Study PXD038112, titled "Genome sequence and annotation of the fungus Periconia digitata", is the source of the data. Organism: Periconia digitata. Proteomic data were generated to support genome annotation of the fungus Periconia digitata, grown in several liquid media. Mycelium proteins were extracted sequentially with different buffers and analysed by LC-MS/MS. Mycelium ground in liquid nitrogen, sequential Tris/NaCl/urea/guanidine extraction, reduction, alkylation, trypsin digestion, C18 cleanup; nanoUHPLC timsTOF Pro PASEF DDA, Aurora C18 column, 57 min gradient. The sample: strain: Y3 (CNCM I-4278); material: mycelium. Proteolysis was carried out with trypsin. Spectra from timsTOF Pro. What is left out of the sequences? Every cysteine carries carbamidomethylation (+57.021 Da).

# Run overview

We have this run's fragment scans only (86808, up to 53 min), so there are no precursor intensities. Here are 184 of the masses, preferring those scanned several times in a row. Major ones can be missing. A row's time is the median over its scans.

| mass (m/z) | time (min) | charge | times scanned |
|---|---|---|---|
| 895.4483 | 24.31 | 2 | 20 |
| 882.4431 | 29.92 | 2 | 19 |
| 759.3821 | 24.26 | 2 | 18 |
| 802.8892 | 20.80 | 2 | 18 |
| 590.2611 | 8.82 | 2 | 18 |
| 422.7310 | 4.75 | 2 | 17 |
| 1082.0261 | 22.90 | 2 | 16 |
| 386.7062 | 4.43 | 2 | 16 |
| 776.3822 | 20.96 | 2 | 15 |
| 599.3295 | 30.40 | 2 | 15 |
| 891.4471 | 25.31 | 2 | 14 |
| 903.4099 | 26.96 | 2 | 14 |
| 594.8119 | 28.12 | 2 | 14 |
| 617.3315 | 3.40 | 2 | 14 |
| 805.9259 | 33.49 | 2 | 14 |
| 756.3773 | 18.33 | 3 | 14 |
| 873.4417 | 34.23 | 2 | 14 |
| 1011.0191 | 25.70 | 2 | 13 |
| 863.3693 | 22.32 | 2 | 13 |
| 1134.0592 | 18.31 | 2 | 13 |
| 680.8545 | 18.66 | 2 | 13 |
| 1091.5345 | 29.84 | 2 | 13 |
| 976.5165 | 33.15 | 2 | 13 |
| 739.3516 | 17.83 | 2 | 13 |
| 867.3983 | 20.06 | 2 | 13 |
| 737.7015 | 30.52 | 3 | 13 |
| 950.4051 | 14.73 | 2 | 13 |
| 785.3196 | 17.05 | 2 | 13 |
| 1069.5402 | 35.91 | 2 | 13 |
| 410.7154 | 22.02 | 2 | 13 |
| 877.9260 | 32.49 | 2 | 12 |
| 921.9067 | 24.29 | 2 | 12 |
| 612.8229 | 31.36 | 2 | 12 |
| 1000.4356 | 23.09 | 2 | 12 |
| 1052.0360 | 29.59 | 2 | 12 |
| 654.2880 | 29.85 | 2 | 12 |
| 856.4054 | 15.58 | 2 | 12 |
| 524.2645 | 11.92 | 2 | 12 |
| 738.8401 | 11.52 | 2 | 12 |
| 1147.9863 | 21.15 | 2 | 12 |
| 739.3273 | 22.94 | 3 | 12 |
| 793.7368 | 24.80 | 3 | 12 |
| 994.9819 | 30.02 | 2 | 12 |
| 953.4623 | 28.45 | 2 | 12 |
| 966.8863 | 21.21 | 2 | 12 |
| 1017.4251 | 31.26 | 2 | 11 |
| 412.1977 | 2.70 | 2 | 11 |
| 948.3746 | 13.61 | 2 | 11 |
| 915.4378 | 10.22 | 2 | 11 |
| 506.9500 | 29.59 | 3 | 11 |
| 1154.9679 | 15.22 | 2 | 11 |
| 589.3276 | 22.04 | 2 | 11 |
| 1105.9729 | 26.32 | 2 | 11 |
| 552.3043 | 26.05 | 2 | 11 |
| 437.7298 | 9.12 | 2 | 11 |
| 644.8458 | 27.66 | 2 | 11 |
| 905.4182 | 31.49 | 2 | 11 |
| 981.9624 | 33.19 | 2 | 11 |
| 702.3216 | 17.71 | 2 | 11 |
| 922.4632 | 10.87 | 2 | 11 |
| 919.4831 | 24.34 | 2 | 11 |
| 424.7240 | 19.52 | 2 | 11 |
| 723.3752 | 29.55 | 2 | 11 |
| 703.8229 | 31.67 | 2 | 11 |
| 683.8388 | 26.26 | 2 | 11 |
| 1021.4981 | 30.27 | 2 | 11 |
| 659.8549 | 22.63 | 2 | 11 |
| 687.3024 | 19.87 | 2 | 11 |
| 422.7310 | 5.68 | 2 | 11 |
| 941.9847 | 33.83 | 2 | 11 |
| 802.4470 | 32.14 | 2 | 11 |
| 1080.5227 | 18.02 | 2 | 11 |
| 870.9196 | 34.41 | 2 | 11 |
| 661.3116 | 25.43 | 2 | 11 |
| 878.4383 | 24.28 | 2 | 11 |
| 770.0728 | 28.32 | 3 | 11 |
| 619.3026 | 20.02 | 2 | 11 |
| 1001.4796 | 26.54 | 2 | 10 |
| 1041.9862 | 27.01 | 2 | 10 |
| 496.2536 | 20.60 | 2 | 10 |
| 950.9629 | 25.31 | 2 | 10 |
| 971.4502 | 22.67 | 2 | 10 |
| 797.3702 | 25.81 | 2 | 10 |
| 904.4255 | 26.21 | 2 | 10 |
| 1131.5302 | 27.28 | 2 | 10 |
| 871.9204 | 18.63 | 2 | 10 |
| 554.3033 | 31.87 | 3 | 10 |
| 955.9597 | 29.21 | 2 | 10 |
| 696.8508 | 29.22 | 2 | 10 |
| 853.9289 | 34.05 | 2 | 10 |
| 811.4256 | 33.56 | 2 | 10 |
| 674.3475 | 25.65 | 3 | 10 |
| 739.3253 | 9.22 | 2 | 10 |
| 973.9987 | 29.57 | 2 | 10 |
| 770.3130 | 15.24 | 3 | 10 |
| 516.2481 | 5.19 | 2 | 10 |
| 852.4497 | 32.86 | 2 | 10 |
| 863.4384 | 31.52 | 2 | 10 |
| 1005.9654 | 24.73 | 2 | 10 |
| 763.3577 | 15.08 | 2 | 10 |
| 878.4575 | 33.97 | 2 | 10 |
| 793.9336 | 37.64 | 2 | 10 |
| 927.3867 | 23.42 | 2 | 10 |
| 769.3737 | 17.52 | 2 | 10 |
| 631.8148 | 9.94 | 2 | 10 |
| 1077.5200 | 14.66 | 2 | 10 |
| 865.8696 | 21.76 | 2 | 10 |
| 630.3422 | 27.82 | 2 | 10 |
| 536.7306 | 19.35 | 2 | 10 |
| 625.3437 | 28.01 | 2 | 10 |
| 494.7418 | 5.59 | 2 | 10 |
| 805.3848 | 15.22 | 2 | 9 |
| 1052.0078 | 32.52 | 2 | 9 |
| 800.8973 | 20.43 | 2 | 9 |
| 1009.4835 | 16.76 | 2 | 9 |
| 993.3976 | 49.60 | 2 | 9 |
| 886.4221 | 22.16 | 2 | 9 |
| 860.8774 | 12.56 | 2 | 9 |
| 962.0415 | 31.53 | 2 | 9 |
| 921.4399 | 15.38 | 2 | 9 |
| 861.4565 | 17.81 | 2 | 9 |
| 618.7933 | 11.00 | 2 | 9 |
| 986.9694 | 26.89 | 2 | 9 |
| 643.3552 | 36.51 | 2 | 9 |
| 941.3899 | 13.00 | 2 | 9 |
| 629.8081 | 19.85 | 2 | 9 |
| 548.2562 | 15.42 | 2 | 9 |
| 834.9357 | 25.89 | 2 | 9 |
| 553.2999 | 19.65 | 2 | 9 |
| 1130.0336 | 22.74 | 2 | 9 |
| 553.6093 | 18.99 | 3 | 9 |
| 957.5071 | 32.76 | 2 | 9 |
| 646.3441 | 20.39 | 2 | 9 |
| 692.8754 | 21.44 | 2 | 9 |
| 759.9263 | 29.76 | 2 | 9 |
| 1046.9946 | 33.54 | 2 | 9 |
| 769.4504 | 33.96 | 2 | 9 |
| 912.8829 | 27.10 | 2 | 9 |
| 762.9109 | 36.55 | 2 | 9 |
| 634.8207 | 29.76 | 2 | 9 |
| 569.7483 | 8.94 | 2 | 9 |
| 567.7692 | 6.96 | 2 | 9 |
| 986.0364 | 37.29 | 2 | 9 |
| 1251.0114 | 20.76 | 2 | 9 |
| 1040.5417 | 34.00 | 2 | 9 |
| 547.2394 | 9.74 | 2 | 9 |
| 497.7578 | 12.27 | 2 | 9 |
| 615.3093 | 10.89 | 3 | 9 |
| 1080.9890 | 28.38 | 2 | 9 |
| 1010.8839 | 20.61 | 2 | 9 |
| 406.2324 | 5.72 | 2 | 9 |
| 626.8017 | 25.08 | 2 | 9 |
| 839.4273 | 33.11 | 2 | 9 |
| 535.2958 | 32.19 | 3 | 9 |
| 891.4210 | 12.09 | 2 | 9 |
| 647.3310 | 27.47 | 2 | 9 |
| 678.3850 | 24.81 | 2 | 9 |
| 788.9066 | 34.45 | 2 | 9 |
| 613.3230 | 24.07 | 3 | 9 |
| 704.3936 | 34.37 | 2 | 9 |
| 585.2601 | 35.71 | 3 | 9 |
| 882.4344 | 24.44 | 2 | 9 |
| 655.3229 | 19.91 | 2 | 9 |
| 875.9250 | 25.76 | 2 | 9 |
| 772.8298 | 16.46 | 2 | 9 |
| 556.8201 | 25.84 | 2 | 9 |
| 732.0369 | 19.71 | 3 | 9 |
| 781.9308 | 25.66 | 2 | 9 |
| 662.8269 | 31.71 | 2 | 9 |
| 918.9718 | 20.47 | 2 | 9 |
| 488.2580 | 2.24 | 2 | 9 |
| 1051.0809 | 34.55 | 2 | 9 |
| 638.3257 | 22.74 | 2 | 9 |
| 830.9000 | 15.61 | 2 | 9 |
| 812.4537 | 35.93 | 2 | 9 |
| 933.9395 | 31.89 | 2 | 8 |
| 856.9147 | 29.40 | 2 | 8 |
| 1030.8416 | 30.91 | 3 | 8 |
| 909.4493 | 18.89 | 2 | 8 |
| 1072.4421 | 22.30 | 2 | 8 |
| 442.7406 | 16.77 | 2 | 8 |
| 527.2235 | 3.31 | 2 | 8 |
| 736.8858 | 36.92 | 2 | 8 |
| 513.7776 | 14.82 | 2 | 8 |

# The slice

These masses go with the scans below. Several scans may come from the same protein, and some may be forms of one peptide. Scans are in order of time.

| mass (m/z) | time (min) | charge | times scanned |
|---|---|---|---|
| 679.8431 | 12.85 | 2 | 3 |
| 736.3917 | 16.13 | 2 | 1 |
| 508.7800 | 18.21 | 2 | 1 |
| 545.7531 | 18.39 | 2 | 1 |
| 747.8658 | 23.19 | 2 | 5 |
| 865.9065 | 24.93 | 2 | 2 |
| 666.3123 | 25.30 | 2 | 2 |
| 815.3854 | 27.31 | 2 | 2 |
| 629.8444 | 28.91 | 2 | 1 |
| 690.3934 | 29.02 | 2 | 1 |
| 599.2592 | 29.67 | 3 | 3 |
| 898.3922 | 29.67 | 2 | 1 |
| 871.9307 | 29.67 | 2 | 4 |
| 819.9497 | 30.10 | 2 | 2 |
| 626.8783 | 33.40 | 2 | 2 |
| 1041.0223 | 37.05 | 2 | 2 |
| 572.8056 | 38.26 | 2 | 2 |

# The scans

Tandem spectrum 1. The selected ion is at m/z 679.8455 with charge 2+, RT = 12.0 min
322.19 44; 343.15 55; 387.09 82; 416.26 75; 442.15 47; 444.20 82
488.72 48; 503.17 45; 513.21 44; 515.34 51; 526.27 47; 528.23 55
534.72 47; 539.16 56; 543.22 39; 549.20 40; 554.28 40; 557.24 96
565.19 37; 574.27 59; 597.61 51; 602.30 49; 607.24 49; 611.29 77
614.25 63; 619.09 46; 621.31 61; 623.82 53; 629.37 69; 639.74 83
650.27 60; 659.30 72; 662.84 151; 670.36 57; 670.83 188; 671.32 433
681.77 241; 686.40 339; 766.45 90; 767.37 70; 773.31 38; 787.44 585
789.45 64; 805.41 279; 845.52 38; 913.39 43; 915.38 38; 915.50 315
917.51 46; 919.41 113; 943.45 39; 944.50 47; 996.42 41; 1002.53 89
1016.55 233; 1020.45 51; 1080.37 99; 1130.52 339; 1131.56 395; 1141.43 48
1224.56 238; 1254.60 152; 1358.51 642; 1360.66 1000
Labelled peaks:
mz,ion
416.26,y3 +QIR
515.34,y4 +V
629.37,y5 +N
686.40,y6 +G
787.44,y7 +T
915.50,y8 +Q
1016.55,y9 +T
1131.56,y10 +D
444.20,b4
943.45,b9
621.31,y11-H2O^2
Possible identities:
#1 VQDTQTGNVQIR, 99%
Source protein: Superoxide dismutase (PDIGIT_LOCUS3559, A0A9W4XRW7)

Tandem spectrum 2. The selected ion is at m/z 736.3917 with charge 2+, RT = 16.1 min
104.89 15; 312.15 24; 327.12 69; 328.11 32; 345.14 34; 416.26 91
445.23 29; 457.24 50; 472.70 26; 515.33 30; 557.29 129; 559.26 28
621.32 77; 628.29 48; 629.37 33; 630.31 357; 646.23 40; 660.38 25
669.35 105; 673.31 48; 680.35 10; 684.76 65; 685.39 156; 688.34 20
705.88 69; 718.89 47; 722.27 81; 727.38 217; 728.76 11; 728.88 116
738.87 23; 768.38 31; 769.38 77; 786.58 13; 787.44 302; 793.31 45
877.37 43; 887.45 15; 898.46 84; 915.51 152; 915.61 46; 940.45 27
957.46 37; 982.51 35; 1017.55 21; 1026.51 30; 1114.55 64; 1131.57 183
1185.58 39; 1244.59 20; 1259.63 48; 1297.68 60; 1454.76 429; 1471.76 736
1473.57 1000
Relative to scan 1, this peptide measures about 113.09 Da heavier. Recurring here: scan 1's y3, y4, y5, y7, y8 and y10. Shifted by that mass: scan 1's b4 to 557.29 (b5 here).
Labelled peaks:
mz,ion
416.26,y3 +QIR
515.33,y4 +V
629.37,y5 +N
787.44,y7 +TG
915.51,y8 +Q
1131.57,y10 +DT
1259.63,y11 +Q
630.31,y11^2
557.29,b5
957.46,b9
1297.68,b12 +VQI
898.46,y8-NH3
1114.55,y10-NH3
621.32,y11-H2O^2
768.38,b7-H2O
769.38,b7-NH3
940.45,b9-NH3
727.38,p-H2O^2
Possible identities:
#1 LVQDTQTGNVQIR, 99%
Source protein: Superoxide dismutase (PDIGIT_LOCUS3559, A0A9W4XRW7)

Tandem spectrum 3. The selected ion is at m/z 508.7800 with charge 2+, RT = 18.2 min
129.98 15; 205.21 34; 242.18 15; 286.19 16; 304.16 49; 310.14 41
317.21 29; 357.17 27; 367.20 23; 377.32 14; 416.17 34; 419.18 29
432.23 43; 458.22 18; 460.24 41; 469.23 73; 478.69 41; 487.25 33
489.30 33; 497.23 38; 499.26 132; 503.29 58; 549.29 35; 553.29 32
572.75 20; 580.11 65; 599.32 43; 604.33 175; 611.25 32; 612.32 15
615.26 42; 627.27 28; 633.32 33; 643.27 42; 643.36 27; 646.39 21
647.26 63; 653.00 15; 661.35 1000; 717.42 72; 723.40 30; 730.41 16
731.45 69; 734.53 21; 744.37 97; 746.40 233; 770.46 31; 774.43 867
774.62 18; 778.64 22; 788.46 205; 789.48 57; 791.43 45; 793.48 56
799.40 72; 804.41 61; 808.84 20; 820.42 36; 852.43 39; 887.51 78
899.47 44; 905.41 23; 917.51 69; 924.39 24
Labelled peaks:
mz,ion
489.30,y5
604.33,y6 +D
661.35,y7 +G
774.43,y8 +I
887.51,y9 +L
852.43,b9-H2O
357.17,internal IGDA
Possible identities:
#1 ELIGDATVAK, 99%
Source protein: Phosphoribosylaminoimidazole-succinocarboxamide synthase (PDIGIT_LOCUS8902, A0A9W4UJ45)

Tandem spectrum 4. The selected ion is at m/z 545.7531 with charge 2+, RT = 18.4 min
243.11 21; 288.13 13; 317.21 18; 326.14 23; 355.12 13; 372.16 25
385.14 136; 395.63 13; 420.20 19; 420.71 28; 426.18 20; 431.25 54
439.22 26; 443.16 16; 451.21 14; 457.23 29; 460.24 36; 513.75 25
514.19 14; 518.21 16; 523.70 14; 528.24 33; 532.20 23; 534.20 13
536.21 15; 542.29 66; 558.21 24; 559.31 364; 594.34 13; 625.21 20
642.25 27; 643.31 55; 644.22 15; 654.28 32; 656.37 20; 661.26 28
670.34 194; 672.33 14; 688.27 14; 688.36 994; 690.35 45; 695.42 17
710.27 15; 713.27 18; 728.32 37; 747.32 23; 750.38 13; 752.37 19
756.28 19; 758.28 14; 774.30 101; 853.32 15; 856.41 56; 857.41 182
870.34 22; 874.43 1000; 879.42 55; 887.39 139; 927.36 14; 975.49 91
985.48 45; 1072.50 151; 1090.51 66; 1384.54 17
Labelled peaks:
mz,ion
317.21,y3 +IGK
559.31,y5 +QN
688.36,y6 +E
874.43,y7 +W
975.49,y8 +T
532.20,b4
774.30,b6 +QN
887.39,b7 +I
542.29,y5-NH3
670.34,y6-H2O
857.41,y7-NH3
385.14,b3-H2O
514.19,b4-H2O
642.25,b5-H2O
756.28,b6-H2O
870.34,b7-NH3
927.36,b8-NH3
1090.51,p
243.11,internal QN
288.13,internal TW
Possible identities:
#1 DTWEQNIGK, 99%
Source protein: Phosphoribosylaminoimidazole-succinocarboxamide synthase (PDIGIT_LOCUS8902, A0A9W4UJ45)

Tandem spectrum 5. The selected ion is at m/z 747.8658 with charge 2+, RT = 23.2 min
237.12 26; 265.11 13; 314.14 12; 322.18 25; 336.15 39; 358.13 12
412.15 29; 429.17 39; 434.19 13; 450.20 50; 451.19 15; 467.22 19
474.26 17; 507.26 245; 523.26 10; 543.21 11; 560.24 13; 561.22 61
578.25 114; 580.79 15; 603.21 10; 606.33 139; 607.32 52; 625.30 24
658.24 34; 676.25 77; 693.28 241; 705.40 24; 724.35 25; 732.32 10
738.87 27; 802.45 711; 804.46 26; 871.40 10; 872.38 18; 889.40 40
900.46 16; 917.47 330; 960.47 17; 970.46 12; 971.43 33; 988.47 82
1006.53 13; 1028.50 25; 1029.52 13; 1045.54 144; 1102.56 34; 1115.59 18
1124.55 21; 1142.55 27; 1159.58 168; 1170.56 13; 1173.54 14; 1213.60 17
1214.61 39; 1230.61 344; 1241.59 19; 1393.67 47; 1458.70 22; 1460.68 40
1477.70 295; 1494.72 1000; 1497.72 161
Labelled peaks:
mz,ion
322.18,y2 +FR
507.26,y4 +GQ
606.33,y5 +V
705.40,y6 +V
802.45,y7 +P
917.47,y8 +D
1045.54,y9 +Q
1159.58,y10 +N
1230.61,y11 +A
1393.67,y12 +Y
265.11,b2 +TY
336.15,b3 +A
450.20,b4 +N
578.25,b5 +Q
693.28,b6 +D
889.40,b8 +PV
988.47,b9 +V
1173.54,b11 +GQ
900.46,y8-NH3
1028.50,y9-NH3
1142.55,y10-NH3
560.24,b5-H2O
561.22,b5-NH3
676.25,b6-NH3
871.40,b8-H2O
872.38,b8-NH3
970.46,b9-H2O
971.43,b9-NH3
237.12,a2
960.47,a9
738.87,p-H2O^2
1494.72,p
429.17,internal ANQD
Possible identities:
#1 TYANQDPVVGQFR, 99%
Source protein: Superoxide dismutase (PDIGIT_LOCUS3559, A0A9W4XRW7)

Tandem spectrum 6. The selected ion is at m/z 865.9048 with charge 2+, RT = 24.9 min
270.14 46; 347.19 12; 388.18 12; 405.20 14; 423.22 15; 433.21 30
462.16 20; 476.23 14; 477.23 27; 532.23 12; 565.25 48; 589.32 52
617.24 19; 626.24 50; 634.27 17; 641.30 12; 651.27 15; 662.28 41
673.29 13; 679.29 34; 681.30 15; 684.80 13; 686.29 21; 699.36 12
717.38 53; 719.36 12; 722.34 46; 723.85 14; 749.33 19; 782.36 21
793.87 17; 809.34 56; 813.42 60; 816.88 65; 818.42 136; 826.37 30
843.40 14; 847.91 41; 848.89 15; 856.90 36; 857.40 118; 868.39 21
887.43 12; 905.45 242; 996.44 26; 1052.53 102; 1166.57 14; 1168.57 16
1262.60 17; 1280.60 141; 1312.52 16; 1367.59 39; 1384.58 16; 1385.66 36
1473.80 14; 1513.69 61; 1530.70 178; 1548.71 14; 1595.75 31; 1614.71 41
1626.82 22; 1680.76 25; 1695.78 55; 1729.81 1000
Labelled peaks:
mz,ion
347.19,y3 +EAK
476.23,y4 +E
589.32,y5 +L
717.38,y6 +Q
818.42,y7 +T
905.45,y8 +S
1052.53,y9 +F
1166.57,y10 +N
1280.60,y11 +N
722.34,y12^2 +Y
1530.70,y13 +S
679.29,b6
826.37,b7 +F
1513.69,b13
699.36,y6-H2O
887.43,y8-H2O
1262.60,y11-H2O
1614.71,y14-NH3
270.14,b3-H2O
433.21,b4-H2O
662.28,b6-NH3
809.34,b7-NH3
996.44,b9-H2O
1367.59,b12-NH3
856.90,p-H2O^2
857.40,p-NH3^2
Possible identities:
#1 VTSYNNFSTQLEEAK, 99%
Source protein: Superoxide dismutase (PDIGIT_LOCUS3559, A0A9W4XRW7)

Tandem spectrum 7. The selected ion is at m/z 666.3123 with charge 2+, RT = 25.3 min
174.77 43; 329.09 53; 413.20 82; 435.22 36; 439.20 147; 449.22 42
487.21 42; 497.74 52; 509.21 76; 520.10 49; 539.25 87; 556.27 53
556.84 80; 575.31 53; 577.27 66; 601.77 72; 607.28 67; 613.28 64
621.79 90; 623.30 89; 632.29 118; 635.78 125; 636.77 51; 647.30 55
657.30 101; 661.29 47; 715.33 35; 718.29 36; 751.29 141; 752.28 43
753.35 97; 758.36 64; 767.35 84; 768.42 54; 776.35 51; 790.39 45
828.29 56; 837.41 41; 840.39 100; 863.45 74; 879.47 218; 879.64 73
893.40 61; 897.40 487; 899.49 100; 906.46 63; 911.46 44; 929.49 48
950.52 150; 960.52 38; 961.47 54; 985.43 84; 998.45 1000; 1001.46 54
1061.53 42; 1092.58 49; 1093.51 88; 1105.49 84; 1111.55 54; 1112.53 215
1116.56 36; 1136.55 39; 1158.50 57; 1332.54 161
Labelled peaks:
mz,ion
753.35,y6
840.39,y7 +S
897.40,y8 +G
449.22,y8^2
998.45,y9 +T
1111.55,y10 +I
556.27,y10^2
435.22,b4
893.40,b9
1093.51,y10-H2O
657.30,p-H2O^2
Possible identities:
#1 GYITGSGWAEYK, 90%
Source protein: Phosphoribosylaminoimidazole-succinocarboxamide synthase (PDIGIT_LOCUS8902, A0A9W4UJ45)

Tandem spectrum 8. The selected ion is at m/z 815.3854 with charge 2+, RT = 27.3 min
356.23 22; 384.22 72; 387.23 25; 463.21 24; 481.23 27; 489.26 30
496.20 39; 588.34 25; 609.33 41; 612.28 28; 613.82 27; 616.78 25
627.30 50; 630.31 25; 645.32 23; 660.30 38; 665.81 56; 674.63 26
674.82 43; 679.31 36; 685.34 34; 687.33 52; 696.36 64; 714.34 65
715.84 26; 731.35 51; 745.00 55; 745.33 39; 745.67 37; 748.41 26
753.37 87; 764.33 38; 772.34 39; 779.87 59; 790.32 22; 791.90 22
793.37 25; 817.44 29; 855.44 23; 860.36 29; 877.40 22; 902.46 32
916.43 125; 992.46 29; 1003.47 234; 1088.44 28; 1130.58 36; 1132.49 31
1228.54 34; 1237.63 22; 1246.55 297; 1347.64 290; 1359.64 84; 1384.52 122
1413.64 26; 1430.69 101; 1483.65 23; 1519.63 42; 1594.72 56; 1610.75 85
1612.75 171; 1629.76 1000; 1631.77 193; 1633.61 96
Labelled peaks:
mz,ion
609.33,y5
696.36,y6 +S
753.37,y7 +G
916.43,y8 +Y
1003.47,y9 +S
1132.49,y10 +E
1246.55,y11 +N
1359.64,y12 +I
1430.69,y13 +A
715.84,y13^2
779.87,y14^2 +Q
384.22,b4
627.30,b6 +NE
714.34,b7 +S
877.40,b8 +Y
1483.65,b14
679.31,y6-NH3
1228.54,y11-H2O
1413.64,y13-NH3
481.23,b5-NH3
860.36,b8-NH3
356.23,a4
1629.76,p
Possible identities:
#1 AQAINESYGSLDSFK, 99%
Source protein: Superoxide dismutase (PDIGIT_LOCUS3559, A0A9W4XRW7)

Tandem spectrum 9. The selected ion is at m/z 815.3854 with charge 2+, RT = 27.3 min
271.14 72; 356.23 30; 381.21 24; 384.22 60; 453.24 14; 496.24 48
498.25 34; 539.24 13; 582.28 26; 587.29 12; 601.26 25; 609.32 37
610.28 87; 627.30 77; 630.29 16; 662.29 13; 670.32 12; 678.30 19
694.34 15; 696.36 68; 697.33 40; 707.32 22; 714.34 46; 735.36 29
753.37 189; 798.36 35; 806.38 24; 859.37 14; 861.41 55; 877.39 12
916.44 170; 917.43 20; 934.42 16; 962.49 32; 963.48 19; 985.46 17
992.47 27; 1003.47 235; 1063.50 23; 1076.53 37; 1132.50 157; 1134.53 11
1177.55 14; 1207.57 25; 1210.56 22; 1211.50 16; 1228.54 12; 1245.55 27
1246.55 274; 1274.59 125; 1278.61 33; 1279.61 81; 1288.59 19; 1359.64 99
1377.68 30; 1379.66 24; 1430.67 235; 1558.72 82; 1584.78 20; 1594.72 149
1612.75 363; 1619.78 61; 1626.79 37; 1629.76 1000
Same precursor as scan 8 and at about the same time. Shared peaks include scan 8's y6, y7, y8, y9, y10, y11, y12 and y13.
Labelled peaks:
mz,ion
381.21,y3 +SFK
496.24,y4 +D
609.32,y5 +L
696.36,y6 +S
753.37,y7 +G
916.44,y8 +Y
1003.47,y9 +S
1132.50,y10 +E
1246.55,y11 +N
1359.64,y12 +I
1430.67,y13 +A
1558.72,y14 +Q
271.14,b3 +AQA
384.22,b4 +I
627.30,b6 +NE
714.34,b7 +S
877.39,b8 +Y
934.42,b9 +G
1134.53,b11 +SL
735.36,y7-H2O
985.46,y9-H2O
1228.54,y11-H2O
707.32,y13-NH3^2
610.28,b6-NH3
356.23,a4
806.38,p-H2O^2
1629.76,p
Possible identities:
#1 AQAINESYGSLDSFK, 99%
Source protein: Superoxide dismutase (PDIGIT_LOCUS3559, A0A9W4XRW7)

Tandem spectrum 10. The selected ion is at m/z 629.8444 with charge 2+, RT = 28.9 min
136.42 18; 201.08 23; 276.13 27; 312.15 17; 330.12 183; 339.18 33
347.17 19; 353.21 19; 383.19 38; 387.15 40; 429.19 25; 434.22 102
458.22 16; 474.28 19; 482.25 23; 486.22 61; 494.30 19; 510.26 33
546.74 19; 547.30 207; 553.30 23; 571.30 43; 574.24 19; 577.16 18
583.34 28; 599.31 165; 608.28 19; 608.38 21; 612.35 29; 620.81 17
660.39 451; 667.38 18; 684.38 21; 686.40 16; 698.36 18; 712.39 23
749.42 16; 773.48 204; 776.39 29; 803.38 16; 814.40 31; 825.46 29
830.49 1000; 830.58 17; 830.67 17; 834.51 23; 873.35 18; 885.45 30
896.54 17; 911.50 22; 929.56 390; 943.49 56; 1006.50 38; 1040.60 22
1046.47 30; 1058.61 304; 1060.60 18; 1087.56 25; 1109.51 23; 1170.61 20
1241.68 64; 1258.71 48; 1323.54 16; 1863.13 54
Labelled peaks:
mz,ion
434.22,y4
547.30,y5 +L
660.39,y6 +I
773.48,y7 +I
830.49,y8 +G
929.56,y9 +V
1058.61,y10 +E
201.08,b2 +AE
330.12,b3 +E
429.19,b4 +V
486.22,b5 +G
599.31,b6 +I
712.39,b7 +I
825.46,b8 +L
1040.60,y10-H2O
1170.61,y11-NH3
Possible identities:
#1 AEEVGIILADTK, 99%
Source protein: Phosphoribosylaminoimidazole-succinocarboxamide synthase (PDIGIT_LOCUS8902, A0A9W4UJ45)

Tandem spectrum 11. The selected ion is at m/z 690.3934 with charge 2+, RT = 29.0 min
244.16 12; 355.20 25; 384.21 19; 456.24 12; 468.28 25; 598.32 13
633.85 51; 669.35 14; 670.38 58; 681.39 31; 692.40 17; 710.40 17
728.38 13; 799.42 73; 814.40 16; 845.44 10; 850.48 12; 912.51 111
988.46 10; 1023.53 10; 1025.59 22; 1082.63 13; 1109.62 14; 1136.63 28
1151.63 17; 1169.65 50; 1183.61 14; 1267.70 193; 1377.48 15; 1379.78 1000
Labelled peaks:
mz,ion
244.16,y2 +PK
670.38,y6
799.42,y7 +E
912.51,y8 +L
1025.59,y9 +L
1082.63,y10 +G
1169.65,y11 +S
633.85,y12^2 +P
355.20,b4
468.28,b5 +L
710.40,b7 +LE
1023.53,b10 +GQQ
1136.63,b11 +L
1151.63,y11-H2O
692.40,b7-H2O
681.39,p-H2O^2
1379.78,p
Possible identities:
#1 LPSGLLEGQQLPK, 99%
Source protein: Phosphoribosylaminoimidazole-succinocarboxamide synthase (PDIGIT_LOCUS8902, A0A9W4UJ45)

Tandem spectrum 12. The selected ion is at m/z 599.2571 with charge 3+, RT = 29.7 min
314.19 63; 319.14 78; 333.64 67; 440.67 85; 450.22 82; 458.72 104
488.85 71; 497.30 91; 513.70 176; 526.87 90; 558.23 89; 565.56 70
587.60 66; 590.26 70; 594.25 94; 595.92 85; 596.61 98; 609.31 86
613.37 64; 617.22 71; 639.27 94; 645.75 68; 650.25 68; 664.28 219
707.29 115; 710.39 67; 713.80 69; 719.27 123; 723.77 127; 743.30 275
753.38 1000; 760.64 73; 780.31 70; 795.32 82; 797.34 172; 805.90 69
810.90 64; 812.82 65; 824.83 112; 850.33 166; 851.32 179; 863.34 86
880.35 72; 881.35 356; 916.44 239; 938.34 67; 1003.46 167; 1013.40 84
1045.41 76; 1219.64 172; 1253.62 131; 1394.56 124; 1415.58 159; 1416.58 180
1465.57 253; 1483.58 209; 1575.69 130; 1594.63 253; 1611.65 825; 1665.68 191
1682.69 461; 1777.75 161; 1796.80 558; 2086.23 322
Relative to scan 8, this peptide measures about 165.99 Da heavier. Recurring here: that scan's y5, y7, y8 and y9. Shifted by that mass: scan 8's b7 to 880.35 (b8 here).
Labelled peaks:
mz,ion
609.31,y5
753.38,y7 +GS
916.44,y8 +Y
458.72,y8^2
1003.46,y9 +S
650.25,y11^2 +NE[+52.9115]
1483.58,y13 +AI
1611.65,y14 +Q
1682.69,y15 +A
497.30,b5
880.35,b8 +NE[+52.9115]S
1415.58,b13
1394.56,y12-H2O
1465.57,y13-H2O
1594.63,y14-NH3
797.34,y14-H2O^2
1665.68,y15-NH3
1416.58,b13 isotope
Possible identities:
#1 LAQAINESYGSLDSFK plus an iron(III) ion in place of three protons (+52.911 Da), site not determined, 90%
Source protein: Superoxide dismutase (PDIGIT_LOCUS3559, A0A9W4XRW7)

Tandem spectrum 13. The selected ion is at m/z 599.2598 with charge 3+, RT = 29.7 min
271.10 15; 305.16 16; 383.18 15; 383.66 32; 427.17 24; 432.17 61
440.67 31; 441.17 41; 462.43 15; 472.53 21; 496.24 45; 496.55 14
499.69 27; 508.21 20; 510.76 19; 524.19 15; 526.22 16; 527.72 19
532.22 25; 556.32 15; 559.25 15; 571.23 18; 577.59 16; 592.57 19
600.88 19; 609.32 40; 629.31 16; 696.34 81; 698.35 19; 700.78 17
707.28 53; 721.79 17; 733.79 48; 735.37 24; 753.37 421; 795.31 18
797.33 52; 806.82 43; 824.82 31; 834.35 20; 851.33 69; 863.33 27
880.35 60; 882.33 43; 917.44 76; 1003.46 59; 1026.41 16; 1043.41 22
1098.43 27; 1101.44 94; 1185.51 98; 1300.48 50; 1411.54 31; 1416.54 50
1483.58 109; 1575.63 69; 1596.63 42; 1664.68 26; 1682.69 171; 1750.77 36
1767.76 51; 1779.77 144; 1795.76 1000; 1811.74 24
The same precursor as scan 12 and at about the same time. Shared peaks include scan 12's b8, y5, y7, y9, y13 and y15.
Labelled peaks:
mz,ion
496.24,y4
609.32,y5 +L
305.16,y5^2
696.34,y6 +S
753.37,y7 +G
1003.46,y9 +SY
1483.58,y13
1682.69,y15 +AQ
880.35,b8
1043.41,b9 +Y
735.37,y7-H2O
733.79,y13-NH3^2
797.33,y14-H2O^2
1664.68,y15-H2O
863.33,b8-NH3
1795.76,p
Possible identities:
#1 LAQAINESYGSLDSFK, carrying an iron(III) ion in place of three protons (+52.911 Da) at an undetermined site, 90%
Source protein: Superoxide dismutase (PDIGIT_LOCUS3559, A0A9W4XRW7)

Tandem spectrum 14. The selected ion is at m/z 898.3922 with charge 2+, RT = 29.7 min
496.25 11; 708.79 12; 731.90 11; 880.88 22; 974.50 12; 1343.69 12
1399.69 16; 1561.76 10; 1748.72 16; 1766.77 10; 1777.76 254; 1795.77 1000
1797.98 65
Labelled peaks:
mz,ion
496.25,y4
1795.77,p
Possible identities:
#1 LAQAINESYGSLDSFK plus an iron(III) ion in place of three protons (+52.911 Da), site not determined, 40%
Source protein: Superoxide dismutase (PDIGIT_LOCUS3559, A0A9W4XRW7), if the peptide is right

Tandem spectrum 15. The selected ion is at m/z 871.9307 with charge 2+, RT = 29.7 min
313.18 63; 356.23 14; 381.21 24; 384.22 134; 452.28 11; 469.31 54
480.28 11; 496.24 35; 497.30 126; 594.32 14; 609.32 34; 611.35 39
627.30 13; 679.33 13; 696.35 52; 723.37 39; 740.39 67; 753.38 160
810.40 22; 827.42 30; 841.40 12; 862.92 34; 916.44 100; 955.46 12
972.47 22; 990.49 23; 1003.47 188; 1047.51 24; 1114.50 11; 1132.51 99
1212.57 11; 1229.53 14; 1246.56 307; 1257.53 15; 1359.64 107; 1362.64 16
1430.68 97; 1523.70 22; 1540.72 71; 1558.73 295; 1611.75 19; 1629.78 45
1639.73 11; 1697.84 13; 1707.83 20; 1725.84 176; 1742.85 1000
Relative to scan 12, this peptide measures about 52.90 Da lighter. Recurring here: that scan's b5, y5, y7, y8 and y9. Shifted by that mass: scan 12's y13 to 1430.68, y14 to 1558.73, y15 to 1629.78.
Labelled peaks:
mz,ion
381.21,y3 +SFK
496.24,y4 +D
609.32,y5 +L
696.35,y6 +S
753.38,y7 +G
916.44,y8 +Y
1003.47,y9 +S
1132.51,y10 +E
1246.56,y11 +N
1359.64,y12 +I
1430.68,y13 +A
1558.73,y14 +Q
1629.78,y15 +A
313.18,b3 +LAQ
384.22,b4 +A
497.30,b5 +I
611.35,b6 +N
740.39,b7 +E
827.42,b8 +S
990.49,b9 +Y
1047.51,b10 +G
1362.64,b13 +SLD
679.33,y6-NH3
1114.50,y10-H2O
1229.53,y11-NH3
1540.72,y14-H2O
1611.75,y15-H2O
480.28,b5-NH3
594.32,b6-NH3
723.37,b7-NH3
810.40,b8-NH3
972.47,b9-H2O
356.23,a4
469.31,a5
862.92,p-H2O^2
1742.85,p
Possible identities:
#1 LAQAINESYGSLDSFK, 99%
Source protein: Superoxide dismutase (PDIGIT_LOCUS3559, A0A9W4XRW7)

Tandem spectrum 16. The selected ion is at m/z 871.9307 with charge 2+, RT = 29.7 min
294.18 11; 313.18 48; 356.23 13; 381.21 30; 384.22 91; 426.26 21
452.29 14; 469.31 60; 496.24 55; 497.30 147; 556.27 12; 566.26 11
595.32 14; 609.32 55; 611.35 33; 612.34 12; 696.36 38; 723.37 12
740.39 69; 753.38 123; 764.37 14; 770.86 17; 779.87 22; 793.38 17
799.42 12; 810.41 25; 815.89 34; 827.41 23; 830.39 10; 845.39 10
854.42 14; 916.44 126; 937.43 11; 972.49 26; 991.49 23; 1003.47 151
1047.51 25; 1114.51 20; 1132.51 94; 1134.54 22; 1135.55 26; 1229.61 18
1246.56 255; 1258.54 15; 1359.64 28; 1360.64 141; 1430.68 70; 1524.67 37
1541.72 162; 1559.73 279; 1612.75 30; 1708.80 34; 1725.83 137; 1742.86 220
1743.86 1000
Same precursor as scan 15 and at about the same time. The peaks in common include scan 15's y6, y7, y8, y9, y10, y11, y12 and y13.
Labelled peaks:
mz,ion
294.18,y2 +FK
381.21,y3 +S
496.24,y4 +D
609.32,y5 +L
696.36,y6 +S
753.38,y7 +G
916.44,y8 +Y
1003.47,y9 +S
1132.51,y10 +E
1246.56,y11 +N
1359.64,y12 +I
1430.68,y13 +A
779.87,y14^2 +Q
313.18,b3 +LAQ
384.22,b4 +A
497.30,b5 +I
611.35,b6 +N
740.39,b7 +E
827.41,b8 +S
1047.51,b10 +YG
1134.54,b11 +S
1114.51,y10-H2O
1541.72,y14-NH3
770.86,y14-H2O^2
1612.75,y15-NH3
723.37,b7-NH3
810.41,b8-NH3
972.49,b9-H2O
1229.61,b12-H2O
356.23,a4
469.31,a5
1742.86,p
1135.55,b11 isotope
Possible identities:
#1 LAQAINESYGSLDSFK, 99%
Source protein: Superoxide dismutase (PDIGIT_LOCUS3559, A0A9W4XRW7)

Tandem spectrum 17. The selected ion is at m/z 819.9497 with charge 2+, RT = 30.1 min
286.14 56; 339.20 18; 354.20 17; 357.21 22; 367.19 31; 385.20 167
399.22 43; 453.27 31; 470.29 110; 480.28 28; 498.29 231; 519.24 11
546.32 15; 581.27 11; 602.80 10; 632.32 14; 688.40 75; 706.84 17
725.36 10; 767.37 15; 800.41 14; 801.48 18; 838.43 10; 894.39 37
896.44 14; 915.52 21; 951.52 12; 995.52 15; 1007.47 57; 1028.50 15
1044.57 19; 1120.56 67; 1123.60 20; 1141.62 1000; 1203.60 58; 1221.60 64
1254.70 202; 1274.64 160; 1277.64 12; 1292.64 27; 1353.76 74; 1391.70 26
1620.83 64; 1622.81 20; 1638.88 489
Labelled peaks:
mz,ion
546.32,y5
688.40,y7 +AA
801.48,y8 +I
915.52,y9 +N
1044.57,y10 +E
1141.62,y11 +P
1254.70,y12 +I
1353.76,y13 +V
286.14,b3 +EGV
385.20,b4 +V
498.29,b5 +I
838.43,b8 +PEN
951.52,b9 +I
1123.60,y11-H2O
367.19,b4-H2O
480.28,b5-H2O
357.21,a4
470.29,a5
Possible identities:
#1 EGVVIPENIAAQTAVK, 99%
Source protein: Phosphoribosylaminoimidazole-succinocarboxamide synthase (PDIGIT_LOCUS8902, A0A9W4UJ45)

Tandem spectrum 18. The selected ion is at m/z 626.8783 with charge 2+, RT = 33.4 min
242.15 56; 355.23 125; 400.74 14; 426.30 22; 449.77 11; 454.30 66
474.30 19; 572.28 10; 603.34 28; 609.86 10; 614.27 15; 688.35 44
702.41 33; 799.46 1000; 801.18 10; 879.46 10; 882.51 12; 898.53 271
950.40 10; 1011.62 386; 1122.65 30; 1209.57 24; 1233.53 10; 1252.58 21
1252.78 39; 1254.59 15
Labelled peaks:
mz,ion
474.30,y4
603.34,y5 +E
702.41,y6 +V
799.46,y7 +P
898.53,y8 +V
449.77,y8^2
1011.62,y9 +I
242.15,b2 +LQ
355.23,b3 +I
454.30,b4 +V
1122.65,y10-NH3
Possible identities:
#1 LQIVPVESIVR, 99%
Source protein: Phosphoribosylaminoimidazole-succinocarboxamide synthase (PDIGIT_LOCUS8902, A0A9W4UJ45)

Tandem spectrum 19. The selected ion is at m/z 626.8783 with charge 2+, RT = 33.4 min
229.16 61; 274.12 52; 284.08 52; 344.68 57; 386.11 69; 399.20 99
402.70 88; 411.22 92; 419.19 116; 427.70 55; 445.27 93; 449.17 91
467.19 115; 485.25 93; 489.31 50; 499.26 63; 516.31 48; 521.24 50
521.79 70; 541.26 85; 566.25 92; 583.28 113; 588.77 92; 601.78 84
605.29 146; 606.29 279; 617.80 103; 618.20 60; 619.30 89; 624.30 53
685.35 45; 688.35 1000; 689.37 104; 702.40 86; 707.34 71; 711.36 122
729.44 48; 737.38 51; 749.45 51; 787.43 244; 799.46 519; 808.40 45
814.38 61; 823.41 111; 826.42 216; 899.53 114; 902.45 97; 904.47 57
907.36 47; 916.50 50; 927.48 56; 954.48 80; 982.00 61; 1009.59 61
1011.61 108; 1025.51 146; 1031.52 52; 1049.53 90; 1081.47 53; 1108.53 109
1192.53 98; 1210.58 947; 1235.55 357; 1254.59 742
The same precursor as scan 18 and at about the same time. Shared peaks include that scan's y6, y7 and y9.
Labelled peaks:
mz,ion
702.40,y6
799.46,y7 +P
1011.61,y9 +IV
Possible identities:
#1 LQIVPVESIVR, 90%
Source protein: Phosphoribosylaminoimidazole-succinocarboxamide synthase (PDIGIT_LOCUS8902, A0A9W4UJ45)

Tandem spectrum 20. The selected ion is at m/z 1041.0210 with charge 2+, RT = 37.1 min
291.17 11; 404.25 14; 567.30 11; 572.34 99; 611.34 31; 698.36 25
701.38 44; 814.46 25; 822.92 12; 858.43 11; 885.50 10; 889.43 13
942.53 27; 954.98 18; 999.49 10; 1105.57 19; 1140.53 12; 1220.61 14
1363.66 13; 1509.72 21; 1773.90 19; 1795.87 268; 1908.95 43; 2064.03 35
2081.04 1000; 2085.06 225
Labelled peaks:
mz,ion
291.17,y3 +SGK
404.25,y4 +I
572.34,y6 +PA
701.38,y7 +E
814.46,y8 +L
885.50,y9 +A
942.53,y10 +G
1105.57,y11 +Y
1220.61,y12 +D
1795.87,y17
1908.95,y18 +L
954.98,y18^2
611.34,b6
698.36,b7 +S
1509.72,b14
889.43,y17-H2O^2
2081.04,p
Possible identities:
#1 ATLPDLSYDYGALEPAISGK, 99%
Source protein: Superoxide dismutase (PDIGIT_LOCUS3559, A0A9W4XRW7)

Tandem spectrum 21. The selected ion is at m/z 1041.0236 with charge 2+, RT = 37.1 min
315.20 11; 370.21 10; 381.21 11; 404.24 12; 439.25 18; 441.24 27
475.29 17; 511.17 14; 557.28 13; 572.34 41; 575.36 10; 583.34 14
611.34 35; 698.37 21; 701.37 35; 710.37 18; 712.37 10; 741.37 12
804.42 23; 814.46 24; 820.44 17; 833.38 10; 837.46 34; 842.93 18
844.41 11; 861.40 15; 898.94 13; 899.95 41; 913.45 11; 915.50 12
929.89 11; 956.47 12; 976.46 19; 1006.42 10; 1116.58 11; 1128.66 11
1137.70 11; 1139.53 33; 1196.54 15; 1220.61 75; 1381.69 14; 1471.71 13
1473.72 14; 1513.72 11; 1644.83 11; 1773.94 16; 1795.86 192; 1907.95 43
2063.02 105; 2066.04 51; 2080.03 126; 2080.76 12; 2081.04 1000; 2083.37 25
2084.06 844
The same precursor as scan 20 and at about the same time. Recurring here: scan 20's b6, b7, y4, y6, y7, y8, y12 and y17.
Labelled peaks:
mz,ion
404.24,y4
475.29,y5 +A
572.34,y6 +P
701.37,y7 +E
814.46,y8 +L
1220.61,y12
1795.86,y17
611.34,b6
698.37,b7 +S
976.46,b9 +YD
1139.53,b10 +Y
1196.54,b11 +G
2081.04,p
Possible identities:
#1 ATLPDLSYDYGALEPAISGK, 99%
Source protein: Superoxide dismutase (PDIGIT_LOCUS3559, A0A9W4XRW7)

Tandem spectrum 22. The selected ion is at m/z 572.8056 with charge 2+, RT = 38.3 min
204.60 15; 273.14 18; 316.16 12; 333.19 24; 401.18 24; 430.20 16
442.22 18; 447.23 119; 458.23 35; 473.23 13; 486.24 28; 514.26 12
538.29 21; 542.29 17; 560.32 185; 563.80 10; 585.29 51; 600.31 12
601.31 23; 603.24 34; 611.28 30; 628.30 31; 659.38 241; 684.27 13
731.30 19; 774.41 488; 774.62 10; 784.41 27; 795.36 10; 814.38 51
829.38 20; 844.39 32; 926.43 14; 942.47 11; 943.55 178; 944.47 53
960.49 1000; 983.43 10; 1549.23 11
Labelled peaks:
mz,ion
333.19,y2 +WK
447.23,y3 +N
560.32,y4 +I
659.38,y5 +V
774.41,y6 +D
960.49,y7 +W
585.29,b5
316.16,y2-NH3
430.20,y3-NH3
942.47,y7-H2O
563.80,p-H2O^2
401.18,internal WDV
442.22,internal DVIN
514.26,internal IWDV
Possible identities:
#1 AIWDVINWK, 99%
Source protein: Superoxide dismutase (PDIGIT_LOCUS3559, A0A9W4XRW7)

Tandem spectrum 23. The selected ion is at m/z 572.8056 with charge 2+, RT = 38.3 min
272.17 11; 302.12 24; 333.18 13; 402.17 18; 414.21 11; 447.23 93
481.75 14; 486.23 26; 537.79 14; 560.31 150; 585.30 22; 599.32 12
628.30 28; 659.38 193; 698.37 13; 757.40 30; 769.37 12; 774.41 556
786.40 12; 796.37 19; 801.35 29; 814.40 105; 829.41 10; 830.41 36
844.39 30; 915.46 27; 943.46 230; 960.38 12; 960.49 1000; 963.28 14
Same precursor as scan 22 and at about the same time. The peaks in common include scan 22's b5, y3, y4, y5, y6 and y7.
Labelled peaks:
mz,ion
447.23,y3 +NWK
560.31,y4 +I
659.38,y5 +V
774.41,y6 +D
960.49,y7 +W
486.23,b4
585.30,b5 +V
943.46,y7-NH3
414.21,internal INW
Possible identities:
#1 AIWDVINWK, 99%
Source protein: Superoxide dismutase (PDIGIT_LOCUS3559, A0A9W4XRW7)

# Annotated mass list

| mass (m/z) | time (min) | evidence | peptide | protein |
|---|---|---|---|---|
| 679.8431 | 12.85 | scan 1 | VQDTQTGNVQIR | Superoxide dismutase (A0A9W4XRW7) |
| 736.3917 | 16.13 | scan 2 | LVQDTQTGNVQIR | Superoxide dismutase (A0A9W4XRW7) |
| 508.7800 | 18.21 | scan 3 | ELIGDATVAK | Phosphoribosylaminoimidazole-succinocarboxamide synthase (A0A9W4UJ45) |
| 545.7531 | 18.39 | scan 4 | DTWEQNIGK | Phosphoribosylaminoimidazole-succinocarboxamide synthase (A0A9W4UJ45) |
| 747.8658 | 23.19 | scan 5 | TYANQDPVVGQFR | Superoxide dismutase (A0A9W4XRW7) |
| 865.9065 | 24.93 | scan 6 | VTSYNNFSTQLEEAK | Superoxide dismutase (A0A9W4XRW7) |
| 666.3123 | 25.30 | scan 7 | GYITGSGWAEYK | Phosphoribosylaminoimidazole-succinocarboxamide synthase (A0A9W4UJ45) |
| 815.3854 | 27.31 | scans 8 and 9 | AQAINESYGSLDSFK | Superoxide dismutase (A0A9W4XRW7) |
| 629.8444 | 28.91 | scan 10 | AEEVGIILADTK | Phosphoribosylaminoimidazole-succinocarboxamide synthase (A0A9W4UJ45) |
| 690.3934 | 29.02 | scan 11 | LPSGLLEGQQLPK | Phosphoribosylaminoimidazole-succinocarboxamide synthase (A0A9W4UJ45) |
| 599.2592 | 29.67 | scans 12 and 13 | LAQAINESYGSLDSFK with an iron(III) ion in place of three protons (+52.911 Da); the site is not settled | Superoxide dismutase (A0A9W4XRW7) |
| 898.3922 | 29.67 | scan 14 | LAQAINESYGSLDSFK with an iron(III) ion in place of three protons (+52.911 Da) (unlocalised) (only a guess) | Superoxide dismutase (A0A9W4XRW7), if the peptide is right |
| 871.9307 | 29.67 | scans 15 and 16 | LAQAINESYGSLDSFK | Superoxide dismutase (A0A9W4XRW7) |
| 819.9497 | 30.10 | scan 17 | EGVVIPENIAAQTAVK | Phosphoribosylaminoimidazole-succinocarboxamide synthase (A0A9W4UJ45) |
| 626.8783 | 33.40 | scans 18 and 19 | LQIVPVESIVR | Phosphoribosylaminoimidazole-succinocarboxamide synthase (A0A9W4UJ45) |
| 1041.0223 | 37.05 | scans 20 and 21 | ATLPDLSYDYGALEPAISGK | Superoxide dismutase (A0A9W4XRW7) |
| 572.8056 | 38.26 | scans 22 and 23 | AIWDVINWK | Superoxide dismutase (A0A9W4XRW7) |

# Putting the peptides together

- Scans 1, 2, 5, 6, 8, 9, 12, 13, 15, 16, 20, 21, 22 and 23: 8 peptides of Superoxide dismutase (PDIGIT_LOCUS3559, A0A9W4XRW7). These scans cover residues 38-57, 71-85, 132-147, 165-190 and 216-224 of its 231 residues. Scan 14 may belong here too.
- Scans 3, 4, 7, 10, 11, 17, 18 and 19: 7 peptides of Phosphoribosylaminoimidazole-succinocarboxamide synthase (PDIGIT_LOCUS8902, A0A9W4UJ45). These scans cover residues 194-216, 226-238, 263-272, 289-300, 329-337 and 360-375 of its 391 residues.